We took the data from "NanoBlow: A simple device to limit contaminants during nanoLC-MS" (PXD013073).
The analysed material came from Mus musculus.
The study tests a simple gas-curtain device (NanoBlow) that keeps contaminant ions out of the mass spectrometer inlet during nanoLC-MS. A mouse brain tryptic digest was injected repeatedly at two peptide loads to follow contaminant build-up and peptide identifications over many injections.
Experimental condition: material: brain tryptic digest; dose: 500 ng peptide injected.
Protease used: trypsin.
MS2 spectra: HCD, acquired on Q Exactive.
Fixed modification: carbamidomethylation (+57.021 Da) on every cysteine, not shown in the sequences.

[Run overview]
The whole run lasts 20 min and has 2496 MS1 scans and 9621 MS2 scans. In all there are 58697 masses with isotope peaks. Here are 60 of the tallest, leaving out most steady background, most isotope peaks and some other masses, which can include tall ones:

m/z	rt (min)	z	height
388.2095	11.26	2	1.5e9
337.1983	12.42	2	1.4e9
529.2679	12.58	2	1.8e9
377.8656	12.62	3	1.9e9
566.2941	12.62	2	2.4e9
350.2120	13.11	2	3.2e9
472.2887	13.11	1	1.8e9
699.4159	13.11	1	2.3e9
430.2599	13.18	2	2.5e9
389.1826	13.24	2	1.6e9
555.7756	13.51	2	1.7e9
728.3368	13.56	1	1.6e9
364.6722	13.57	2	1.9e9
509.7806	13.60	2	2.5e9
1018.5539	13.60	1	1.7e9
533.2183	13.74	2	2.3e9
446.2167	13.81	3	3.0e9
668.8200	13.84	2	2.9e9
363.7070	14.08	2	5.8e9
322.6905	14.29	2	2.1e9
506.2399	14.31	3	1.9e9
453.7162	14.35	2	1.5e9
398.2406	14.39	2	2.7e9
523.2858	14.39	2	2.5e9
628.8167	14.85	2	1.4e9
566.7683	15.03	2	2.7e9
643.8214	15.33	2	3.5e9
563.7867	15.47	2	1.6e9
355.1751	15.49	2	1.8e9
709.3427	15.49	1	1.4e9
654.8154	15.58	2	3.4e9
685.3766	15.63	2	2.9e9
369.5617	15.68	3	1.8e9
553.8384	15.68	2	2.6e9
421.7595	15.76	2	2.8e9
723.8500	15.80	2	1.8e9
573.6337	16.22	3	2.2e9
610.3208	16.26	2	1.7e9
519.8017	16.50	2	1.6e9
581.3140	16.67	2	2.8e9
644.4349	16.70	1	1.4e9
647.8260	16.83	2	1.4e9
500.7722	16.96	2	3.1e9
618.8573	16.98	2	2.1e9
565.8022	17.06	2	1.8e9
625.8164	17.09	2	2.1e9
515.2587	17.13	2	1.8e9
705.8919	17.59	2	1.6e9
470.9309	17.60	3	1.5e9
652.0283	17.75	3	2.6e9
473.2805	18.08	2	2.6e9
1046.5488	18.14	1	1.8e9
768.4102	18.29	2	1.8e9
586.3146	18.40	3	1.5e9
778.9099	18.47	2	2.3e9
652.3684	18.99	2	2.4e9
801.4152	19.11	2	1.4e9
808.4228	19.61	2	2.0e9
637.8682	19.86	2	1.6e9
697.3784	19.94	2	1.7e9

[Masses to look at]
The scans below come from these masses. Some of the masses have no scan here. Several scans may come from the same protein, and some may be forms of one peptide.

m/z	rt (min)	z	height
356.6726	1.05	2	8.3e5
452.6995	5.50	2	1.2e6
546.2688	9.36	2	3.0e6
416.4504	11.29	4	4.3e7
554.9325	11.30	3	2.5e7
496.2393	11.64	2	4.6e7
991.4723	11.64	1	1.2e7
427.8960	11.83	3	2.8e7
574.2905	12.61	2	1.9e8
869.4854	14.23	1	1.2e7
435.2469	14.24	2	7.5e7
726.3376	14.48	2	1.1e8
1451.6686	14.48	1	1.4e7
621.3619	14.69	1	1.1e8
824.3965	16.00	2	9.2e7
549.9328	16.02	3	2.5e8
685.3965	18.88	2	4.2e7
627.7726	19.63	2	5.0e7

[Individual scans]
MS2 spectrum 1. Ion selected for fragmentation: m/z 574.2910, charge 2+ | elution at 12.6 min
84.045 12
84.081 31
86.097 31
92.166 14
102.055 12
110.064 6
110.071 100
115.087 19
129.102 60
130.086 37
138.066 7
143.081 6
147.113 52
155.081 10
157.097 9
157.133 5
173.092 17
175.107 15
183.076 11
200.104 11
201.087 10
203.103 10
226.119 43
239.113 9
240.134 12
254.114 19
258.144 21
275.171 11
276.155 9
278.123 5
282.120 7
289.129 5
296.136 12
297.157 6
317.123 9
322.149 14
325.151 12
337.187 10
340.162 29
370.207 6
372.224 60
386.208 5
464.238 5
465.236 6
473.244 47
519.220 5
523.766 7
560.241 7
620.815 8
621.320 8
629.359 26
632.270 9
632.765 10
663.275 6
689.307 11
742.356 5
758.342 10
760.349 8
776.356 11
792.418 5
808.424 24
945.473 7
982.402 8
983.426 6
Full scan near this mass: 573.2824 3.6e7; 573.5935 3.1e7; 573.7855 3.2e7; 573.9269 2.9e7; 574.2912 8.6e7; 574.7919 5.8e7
Interpreted peaks: none made
Possible sequences: none found

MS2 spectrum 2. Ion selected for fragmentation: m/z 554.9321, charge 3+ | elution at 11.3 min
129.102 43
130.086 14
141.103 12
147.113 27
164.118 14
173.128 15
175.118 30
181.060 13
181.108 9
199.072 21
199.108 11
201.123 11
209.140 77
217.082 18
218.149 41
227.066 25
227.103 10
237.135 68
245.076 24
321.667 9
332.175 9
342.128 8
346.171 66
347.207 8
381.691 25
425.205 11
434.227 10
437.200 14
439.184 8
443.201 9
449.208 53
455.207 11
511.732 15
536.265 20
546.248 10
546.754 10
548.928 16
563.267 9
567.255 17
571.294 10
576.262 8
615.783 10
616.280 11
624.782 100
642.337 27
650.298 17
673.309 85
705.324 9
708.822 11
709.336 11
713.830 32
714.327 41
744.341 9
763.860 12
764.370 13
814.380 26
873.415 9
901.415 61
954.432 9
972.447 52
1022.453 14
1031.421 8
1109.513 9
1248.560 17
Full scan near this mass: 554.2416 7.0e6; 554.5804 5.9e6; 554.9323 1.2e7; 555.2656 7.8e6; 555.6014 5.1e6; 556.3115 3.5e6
Interpreted peaks:
175.12  y1
347.21  y3
571.29  y5
642.34  y6
321.67  y6^2+
814.38  y8
901.42  y9
972.45  y10
1109.51  y11
713.83  y14^2+
237.14  b2
455.21  b4
346.17  b6^2+
381.69  b7^2+
425.21  b8^2+
546.75  b11^2+
954.43  y10-H2O
546.25  y11-H2O^2+
705.32  y14-NH3^2+
437.20  b4-H2O
536.27  b5-H2O
209.14  a2
548.93  prec-H2O^3+
714.33  y14^2+ isotope
Possible sequences:
#1 HVMSVHASGDASHTAR: 99%

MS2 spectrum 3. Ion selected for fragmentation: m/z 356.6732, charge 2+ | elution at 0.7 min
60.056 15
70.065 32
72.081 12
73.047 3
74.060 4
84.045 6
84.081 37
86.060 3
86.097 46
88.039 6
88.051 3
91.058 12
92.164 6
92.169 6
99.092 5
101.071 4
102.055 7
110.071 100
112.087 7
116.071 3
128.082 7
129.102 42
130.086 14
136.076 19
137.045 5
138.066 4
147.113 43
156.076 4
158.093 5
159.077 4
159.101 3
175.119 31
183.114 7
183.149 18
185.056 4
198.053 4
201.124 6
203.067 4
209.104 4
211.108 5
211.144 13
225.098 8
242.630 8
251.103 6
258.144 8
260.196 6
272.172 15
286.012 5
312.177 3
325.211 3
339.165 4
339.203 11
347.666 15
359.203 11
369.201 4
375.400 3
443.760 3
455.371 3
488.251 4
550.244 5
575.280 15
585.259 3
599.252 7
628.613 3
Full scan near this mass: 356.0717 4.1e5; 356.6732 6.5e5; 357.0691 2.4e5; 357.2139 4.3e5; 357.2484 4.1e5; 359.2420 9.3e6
Interpreted peaks: none made
Possible sequences: unassigned

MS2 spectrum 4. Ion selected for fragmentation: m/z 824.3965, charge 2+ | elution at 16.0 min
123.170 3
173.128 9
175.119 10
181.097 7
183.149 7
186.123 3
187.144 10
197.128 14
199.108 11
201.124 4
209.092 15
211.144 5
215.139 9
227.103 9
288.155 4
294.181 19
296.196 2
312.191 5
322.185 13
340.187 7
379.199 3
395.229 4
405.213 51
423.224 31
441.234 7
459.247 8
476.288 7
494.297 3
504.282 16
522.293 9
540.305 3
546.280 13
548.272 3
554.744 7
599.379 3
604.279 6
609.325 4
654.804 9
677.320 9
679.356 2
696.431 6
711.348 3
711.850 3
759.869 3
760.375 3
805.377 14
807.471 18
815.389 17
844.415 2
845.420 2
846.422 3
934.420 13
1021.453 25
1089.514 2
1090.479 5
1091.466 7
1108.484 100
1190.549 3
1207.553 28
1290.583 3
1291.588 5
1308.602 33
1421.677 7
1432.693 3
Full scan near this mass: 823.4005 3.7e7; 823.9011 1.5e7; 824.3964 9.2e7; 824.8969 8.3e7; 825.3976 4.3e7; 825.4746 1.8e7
Interpreted peaks:
175.12  y1
322.19  y2
459.25  y3
546.28  y4
677.32  y5
805.38  y6
934.42  y7
1021.45  y8
1108.48  y9
554.74  y9^2+
1207.55  y10
604.28  y10^2+
1308.60  y11
654.80  y11^2+
1421.68  y12
711.35  y12^2+
759.87  y13^2+
227.10  b2
340.19  b3
441.23  b4
540.31  b5
1090.48  y9-H2O
1091.47  y9-NH3
1290.58  y11-H2O
209.09  b2-H2O
423.22  b4-H2O
522.29  b5-H2O
609.33  b6-H2O
199.11  a2
312.19  a3
815.39  prec-H2O^2+
173.13  int. TV-CO
183.15  int. PI-CO
187.14  int. IT-CO
197.13  int. IT-H2O
201.12  int. TV
211.14  int. PI
215.14  int. IT
288.16  int. TVS
711.85  y12^2+ isotope
760.38  y13^2+ isotope
Possible sequences:
#1 EPITVSSEQMSHFR: 99%

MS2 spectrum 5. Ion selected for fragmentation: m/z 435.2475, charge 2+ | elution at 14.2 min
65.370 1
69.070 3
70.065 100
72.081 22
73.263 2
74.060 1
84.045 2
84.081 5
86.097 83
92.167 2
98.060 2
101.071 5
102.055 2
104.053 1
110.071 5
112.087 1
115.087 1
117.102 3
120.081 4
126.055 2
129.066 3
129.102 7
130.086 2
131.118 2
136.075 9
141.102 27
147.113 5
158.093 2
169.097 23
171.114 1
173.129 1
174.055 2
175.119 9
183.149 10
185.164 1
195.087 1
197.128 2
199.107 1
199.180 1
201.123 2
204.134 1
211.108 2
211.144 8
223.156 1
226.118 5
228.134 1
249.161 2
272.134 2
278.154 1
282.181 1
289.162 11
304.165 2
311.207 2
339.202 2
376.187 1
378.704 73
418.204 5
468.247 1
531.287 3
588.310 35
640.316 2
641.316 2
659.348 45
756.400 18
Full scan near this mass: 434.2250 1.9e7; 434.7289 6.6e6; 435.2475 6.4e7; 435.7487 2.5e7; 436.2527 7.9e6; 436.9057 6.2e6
Interpreted peaks:
175.12  y1
289.16  y2
418.20  y3
531.29  y4
588.31  y5
659.35  y6
756.40  y7
378.70  y7^2+
211.14  b2
282.18  b3
339.20  b4
158.09  y1-NH3
272.13  y2-NH3
183.15  a2
311.21  a4
101.07  int. AG-CO
129.07  int. AG
141.10  int. PA-CO
169.10  int. PA
171.11  int. GL
226.12  int. PAG
468.25  int. PAGLE
70.07  immonium P
84.05  immonium E-H2O
86.10  immonium L/I
102.06  immonium E
112.09  immonium R-NH3
Possible sequences:
#1 IPAGLENR: 99%

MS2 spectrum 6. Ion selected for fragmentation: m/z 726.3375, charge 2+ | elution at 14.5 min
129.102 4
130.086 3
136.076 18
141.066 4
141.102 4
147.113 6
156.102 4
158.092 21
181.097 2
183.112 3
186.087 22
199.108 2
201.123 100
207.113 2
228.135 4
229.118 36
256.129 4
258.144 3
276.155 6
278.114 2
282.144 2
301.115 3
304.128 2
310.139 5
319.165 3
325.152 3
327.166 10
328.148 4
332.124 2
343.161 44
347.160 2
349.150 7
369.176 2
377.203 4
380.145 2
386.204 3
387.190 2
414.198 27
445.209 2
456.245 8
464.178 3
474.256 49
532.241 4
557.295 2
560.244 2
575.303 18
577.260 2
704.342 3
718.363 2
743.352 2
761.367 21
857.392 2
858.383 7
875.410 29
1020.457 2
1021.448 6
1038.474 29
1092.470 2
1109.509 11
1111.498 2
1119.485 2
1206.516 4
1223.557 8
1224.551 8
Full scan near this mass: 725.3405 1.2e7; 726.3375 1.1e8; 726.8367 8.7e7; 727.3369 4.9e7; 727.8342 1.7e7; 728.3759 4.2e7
Interpreted peaks:
147.11  y1
276.16  y2
377.20  y3
474.26  y4
575.30  y5
704.34  y6
761.37  y7
875.41  y8
1038.47  y9
1109.51  y10
1223.56  y11
229.12  b2
343.16  b3
414.20  b4
577.26  b5
129.10  y1-H2O
130.09  y1-NH3
258.14  y2-H2O
456.25  y4-H2O
557.30  y5-H2O
743.35  y7-H2O
857.39  y8-H2O
858.38  y8-NH3
1020.46  y9-H2O
1021.45  y9-NH3
1206.52  y11-NH3
325.15  b3-H2O
201.12  a2
386.20  a4
158.09  int. NA-CO
181.10  int. TP-H2O
186.09  int. NA
199.11  int. TP
228.14  int. IN
278.11  int. YN
301.12  int. NGE
310.14  int. ETP-H2O
328.15  int. ETP
349.15  int. NAY
464.18  int. YNGE
136.08  immonium Y
1224.55  y11 isotope
Possible sequences:
#1 DINAYNGETPTEK: 99%

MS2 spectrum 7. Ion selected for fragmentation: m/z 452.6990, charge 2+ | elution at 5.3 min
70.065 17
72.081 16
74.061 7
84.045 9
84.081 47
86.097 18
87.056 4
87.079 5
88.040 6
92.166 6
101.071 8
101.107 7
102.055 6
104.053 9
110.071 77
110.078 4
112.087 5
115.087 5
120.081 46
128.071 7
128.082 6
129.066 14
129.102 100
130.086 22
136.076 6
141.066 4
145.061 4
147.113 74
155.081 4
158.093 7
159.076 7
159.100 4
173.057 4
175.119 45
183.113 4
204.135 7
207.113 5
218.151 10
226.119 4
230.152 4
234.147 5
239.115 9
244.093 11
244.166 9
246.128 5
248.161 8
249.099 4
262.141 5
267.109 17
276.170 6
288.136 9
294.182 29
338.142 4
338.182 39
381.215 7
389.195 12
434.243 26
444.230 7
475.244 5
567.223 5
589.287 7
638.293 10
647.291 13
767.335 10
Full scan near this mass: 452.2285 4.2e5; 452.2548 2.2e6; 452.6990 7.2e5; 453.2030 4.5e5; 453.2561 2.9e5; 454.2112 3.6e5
Interpreted peaks:
175.12  y1
338.18  y2
638.29  y5
767.34  y6
267.11  b2
338.14  b3
567.22  b5
158.09  y1-NH3
249.10  b2-H2O
239.12  a2
84.05  immonium E-H2O
87.06  immonium N
88.04  immonium D
102.06  immonium E
110.07  immonium H
112.09  immonium R-NH3
136.08  immonium Y
Possible sequences:
#1 HEANDYR: 98%

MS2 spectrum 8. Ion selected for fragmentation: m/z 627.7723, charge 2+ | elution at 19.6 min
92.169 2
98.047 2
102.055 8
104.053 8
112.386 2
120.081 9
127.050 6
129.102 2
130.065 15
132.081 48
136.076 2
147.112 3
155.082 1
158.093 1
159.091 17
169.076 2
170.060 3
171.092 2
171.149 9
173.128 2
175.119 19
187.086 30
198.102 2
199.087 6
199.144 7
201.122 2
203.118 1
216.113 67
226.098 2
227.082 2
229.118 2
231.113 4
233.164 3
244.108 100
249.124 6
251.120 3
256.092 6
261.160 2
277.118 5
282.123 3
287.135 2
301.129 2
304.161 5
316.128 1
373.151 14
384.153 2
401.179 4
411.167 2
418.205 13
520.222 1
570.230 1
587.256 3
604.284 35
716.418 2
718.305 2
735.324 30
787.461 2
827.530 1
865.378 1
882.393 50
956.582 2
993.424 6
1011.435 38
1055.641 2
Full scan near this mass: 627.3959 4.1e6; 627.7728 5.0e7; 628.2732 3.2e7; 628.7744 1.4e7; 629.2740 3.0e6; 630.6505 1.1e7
Interpreted peaks:
175.12  y1
304.16  y2
418.21  y3
604.28  y4
735.32  y5
882.39  y6
1011.44  y7
244.11  b2
373.15  b3
520.22  b4
158.09  y1-NH3
287.14  y2-NH3
401.18  y3-NH3
587.26  y4-NH3
993.42  y7-H2O
226.10  b2-H2O
216.11  a2
249.12  int. EF-CO
277.12  int. EF
301.13  int. WN
316.13  int. WE
102.06  immonium E
104.05  immonium M
120.08  immonium F
159.09  immonium W
Possible sequences:
#1 GWEFMWNER: 99%

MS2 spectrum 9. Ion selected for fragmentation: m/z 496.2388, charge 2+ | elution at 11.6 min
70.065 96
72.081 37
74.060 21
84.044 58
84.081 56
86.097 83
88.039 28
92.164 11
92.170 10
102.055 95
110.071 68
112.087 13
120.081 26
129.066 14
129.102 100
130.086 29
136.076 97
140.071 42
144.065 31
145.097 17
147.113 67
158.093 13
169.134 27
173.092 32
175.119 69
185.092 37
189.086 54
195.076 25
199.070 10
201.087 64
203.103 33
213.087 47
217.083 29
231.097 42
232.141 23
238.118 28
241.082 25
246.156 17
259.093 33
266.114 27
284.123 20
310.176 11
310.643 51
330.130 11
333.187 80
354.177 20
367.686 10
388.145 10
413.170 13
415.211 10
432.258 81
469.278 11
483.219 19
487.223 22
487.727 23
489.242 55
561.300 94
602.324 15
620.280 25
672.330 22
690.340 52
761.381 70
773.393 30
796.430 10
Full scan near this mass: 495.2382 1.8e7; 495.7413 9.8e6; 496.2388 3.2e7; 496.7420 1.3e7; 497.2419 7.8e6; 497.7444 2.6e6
Interpreted peaks:
175.12  y1
246.16  y2
333.19  y3
432.26  y4
561.30  y5
690.34  y6
761.38  y7
231.10  b2
158.09  y1-NH3
672.33  y6-H2O
213.09  b2-H2O
284.12  b3-H2O
413.17  b4-H2O
102.06  a1
203.10  a2
487.73  prec-NH3^2+
330.13  int. AEE
72.08  immonium V
74.06  immonium T
84.04  immonium E-H2O
112.09  immonium R-NH3
Possible sequences:
#1 ETAEEVSAR: 99%

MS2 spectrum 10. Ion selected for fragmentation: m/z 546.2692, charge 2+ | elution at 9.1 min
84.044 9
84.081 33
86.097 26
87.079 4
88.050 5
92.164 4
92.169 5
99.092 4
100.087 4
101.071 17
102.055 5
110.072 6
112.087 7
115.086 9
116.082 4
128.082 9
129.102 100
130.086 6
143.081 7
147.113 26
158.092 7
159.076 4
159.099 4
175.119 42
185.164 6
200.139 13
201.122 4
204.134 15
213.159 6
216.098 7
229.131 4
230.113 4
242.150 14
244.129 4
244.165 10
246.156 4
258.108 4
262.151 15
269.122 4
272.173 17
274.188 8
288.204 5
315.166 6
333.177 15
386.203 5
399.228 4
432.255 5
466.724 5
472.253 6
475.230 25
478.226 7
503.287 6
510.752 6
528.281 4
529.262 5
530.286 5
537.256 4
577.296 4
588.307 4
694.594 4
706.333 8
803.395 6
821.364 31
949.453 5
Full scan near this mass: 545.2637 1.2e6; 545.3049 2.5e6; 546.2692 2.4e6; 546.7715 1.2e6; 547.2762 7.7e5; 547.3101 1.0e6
Interpreted peaks:
175.12  y1
262.15  y2
478.23  y4
577.30  y5
706.33  y6
821.36  y7
949.45  y8
475.23  y8^2+
510.75  y9^2+
143.08  b2
386.20  b4
158.09  y1-NH3
466.72  y8-NH3^2+
115.09  a2
537.26  prec-H2O^2+
315.17  int. AKD
84.04  immonium E-H2O
84.08  immonium K-NH3
102.06  immonium E
112.09  immonium R-NH3
Possible sequences:
#1 AAKDEVSESR: 99%

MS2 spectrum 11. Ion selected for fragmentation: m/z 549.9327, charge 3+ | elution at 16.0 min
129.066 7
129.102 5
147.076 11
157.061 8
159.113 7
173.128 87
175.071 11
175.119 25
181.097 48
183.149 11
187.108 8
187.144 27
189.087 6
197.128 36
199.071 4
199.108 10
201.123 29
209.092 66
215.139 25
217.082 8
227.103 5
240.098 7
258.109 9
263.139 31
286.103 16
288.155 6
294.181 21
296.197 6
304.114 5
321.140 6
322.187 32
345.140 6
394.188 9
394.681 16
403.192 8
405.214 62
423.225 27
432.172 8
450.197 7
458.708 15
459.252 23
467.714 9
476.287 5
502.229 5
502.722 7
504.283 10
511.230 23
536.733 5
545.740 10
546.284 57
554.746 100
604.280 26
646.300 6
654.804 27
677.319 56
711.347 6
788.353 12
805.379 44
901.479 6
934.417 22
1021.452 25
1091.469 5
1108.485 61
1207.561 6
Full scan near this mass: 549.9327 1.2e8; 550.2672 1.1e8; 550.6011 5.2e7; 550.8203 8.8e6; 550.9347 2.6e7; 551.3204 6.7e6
Same neutral mass as scan 4, in a different charge state and at about the same time. The peaks in common include that scan's y7, y8, y9, y9^2+, y10, y10^2+, y11^2+ and y12^2+.
Interpreted peaks:
175.12  y1
322.19  y2
546.28  y4
677.32  y5
805.38  y6
403.19  y6^2+
934.42  y7
467.71  y7^2+
1021.45  y8
511.23  y8^2+
1108.49  y9
554.75  y9^2+
1207.56  y10
604.28  y10^2+
654.80  y11^2+
711.35  y12^2+
227.10  b2
788.35  y6-NH3
394.19  y6-H2O^2+
394.68  y6-NH3^2+
458.71  y7-H2O^2+
502.23  y8-H2O^2+
545.74  y9-H2O^2+
209.09  b2-H2O
423.23  b4-H2O
199.11  a2
147.08  int. SS-CO
157.06  int. SS-H2O
159.11  int. VS-CO
173.13  int. TV-CO
175.07  int. SS
187.11  int. VS
187.14  int. IT-CO
189.09  int. SE-CO
197.13  int. IT-H2O
199.07  int. SE-H2O
201.12  int. TV
215.14  int. IT
217.08  int. SE
240.10  int. EQ-H2O
258.11  int. EQ
286.10  int. SSE-H2O
288.16  int. TVS
304.11  int. SSE
345.14  int. SEQ
432.17  int. SSEQ
Possible sequences:
#1 EPITVSSEQMSHFR: 99%

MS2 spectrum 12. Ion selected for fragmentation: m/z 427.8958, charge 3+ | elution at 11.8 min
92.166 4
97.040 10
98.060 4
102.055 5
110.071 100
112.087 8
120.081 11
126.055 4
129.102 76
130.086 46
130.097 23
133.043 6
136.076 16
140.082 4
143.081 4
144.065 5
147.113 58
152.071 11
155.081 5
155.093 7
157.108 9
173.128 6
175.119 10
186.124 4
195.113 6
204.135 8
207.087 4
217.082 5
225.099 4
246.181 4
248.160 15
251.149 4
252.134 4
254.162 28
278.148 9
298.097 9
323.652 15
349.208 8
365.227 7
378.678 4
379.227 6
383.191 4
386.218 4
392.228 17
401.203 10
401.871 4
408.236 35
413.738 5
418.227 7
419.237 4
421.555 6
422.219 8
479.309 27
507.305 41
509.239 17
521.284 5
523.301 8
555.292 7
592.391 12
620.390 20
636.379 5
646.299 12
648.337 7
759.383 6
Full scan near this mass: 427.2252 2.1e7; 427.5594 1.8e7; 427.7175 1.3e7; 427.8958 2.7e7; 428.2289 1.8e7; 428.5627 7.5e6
Interpreted peaks:
147.11  y1
248.16  y2
349.21  y3
509.24  y4
646.30  y5
323.65  y5^2+
759.38  y6
254.16  b2
523.30  b5
636.38  b6
129.10  y1-H2O
130.09  y1-NH3
422.22  prec-NH3^3+
110.07  immonium H
112.09  immonium R-NH3
133.04  immonium C(cam)
Possible sequences:
#1 RPP[+15.9949]GVLHCTTK: 40%

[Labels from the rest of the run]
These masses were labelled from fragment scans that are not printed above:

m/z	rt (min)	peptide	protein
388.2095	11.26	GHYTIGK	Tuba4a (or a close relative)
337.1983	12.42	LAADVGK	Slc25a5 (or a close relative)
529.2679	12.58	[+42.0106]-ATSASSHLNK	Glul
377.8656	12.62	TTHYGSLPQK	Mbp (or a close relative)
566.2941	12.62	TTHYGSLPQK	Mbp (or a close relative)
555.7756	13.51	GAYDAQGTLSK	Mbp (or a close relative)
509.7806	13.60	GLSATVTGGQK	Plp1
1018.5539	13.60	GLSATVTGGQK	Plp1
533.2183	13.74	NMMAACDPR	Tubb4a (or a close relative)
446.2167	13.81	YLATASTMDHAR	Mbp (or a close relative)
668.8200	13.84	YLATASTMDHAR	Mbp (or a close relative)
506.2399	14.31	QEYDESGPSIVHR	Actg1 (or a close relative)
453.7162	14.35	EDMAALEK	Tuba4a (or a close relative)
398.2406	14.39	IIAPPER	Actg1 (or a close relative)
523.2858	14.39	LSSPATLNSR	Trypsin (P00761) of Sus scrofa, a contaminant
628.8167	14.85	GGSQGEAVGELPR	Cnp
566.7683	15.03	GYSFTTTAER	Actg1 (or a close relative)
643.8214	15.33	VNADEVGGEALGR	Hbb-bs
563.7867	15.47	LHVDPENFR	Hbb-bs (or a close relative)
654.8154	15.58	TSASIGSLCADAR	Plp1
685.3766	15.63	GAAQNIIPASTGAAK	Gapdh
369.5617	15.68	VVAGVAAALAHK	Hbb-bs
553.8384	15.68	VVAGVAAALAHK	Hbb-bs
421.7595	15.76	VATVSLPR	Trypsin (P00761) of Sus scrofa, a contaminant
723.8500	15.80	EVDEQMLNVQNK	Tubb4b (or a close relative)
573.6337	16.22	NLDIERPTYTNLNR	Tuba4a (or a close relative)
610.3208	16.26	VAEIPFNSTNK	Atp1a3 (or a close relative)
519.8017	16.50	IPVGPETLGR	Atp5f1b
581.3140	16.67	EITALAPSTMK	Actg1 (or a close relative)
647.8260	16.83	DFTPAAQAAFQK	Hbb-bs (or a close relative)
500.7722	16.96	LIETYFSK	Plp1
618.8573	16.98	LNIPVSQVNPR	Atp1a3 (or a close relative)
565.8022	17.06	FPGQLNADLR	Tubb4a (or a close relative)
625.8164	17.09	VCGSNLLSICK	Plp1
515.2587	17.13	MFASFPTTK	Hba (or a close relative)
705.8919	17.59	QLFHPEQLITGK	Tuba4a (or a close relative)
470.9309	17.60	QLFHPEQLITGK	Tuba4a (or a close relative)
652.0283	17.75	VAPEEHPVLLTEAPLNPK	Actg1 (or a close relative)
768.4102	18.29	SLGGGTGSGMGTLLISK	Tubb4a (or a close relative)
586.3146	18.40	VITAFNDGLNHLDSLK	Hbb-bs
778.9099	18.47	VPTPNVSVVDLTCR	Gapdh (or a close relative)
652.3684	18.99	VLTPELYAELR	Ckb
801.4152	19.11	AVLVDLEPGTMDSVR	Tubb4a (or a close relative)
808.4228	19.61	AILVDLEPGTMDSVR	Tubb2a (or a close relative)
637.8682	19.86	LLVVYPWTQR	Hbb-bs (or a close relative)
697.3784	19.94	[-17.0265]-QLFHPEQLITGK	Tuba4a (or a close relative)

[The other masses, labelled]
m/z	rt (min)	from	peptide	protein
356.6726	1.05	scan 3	unknown	-
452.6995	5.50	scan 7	HEANDYR	Gfap
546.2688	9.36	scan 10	AAKDEVSESR	Nefl
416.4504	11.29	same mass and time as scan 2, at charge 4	HVMSVHASGDASHTAR	Epb41l3
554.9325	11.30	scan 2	HVMSVHASGDASHTAR	Epb41l3
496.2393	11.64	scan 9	ETAEEVSAR	Map2
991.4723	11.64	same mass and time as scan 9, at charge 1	ETAEEVSAR	Map2
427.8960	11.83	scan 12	RPP[+15.9949]GVLHCTTK (only a guess)	Cnp, if the peptide is right
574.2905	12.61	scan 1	unknown	-
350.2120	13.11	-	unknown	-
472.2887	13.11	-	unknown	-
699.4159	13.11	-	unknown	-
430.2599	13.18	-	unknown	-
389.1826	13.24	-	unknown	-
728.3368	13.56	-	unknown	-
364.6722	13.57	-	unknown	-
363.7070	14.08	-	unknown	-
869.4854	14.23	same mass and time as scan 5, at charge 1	IPAGLENR	Ddt
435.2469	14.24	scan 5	IPAGLENR	Ddt
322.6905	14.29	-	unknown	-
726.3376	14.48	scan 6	DINAYNGETPTEK	Prdx6
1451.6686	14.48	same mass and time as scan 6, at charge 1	DINAYNGETPTEK	Prdx6
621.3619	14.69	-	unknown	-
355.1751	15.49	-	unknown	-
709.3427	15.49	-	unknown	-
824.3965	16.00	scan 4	EPITVSSEQMSHFR	Ca2
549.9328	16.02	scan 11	EPITVSSEQMSHFR	Ca2
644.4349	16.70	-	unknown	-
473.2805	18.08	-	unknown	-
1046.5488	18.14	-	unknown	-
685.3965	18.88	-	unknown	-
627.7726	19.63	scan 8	GWEFMWNER	Ckmt1 (or a close relative)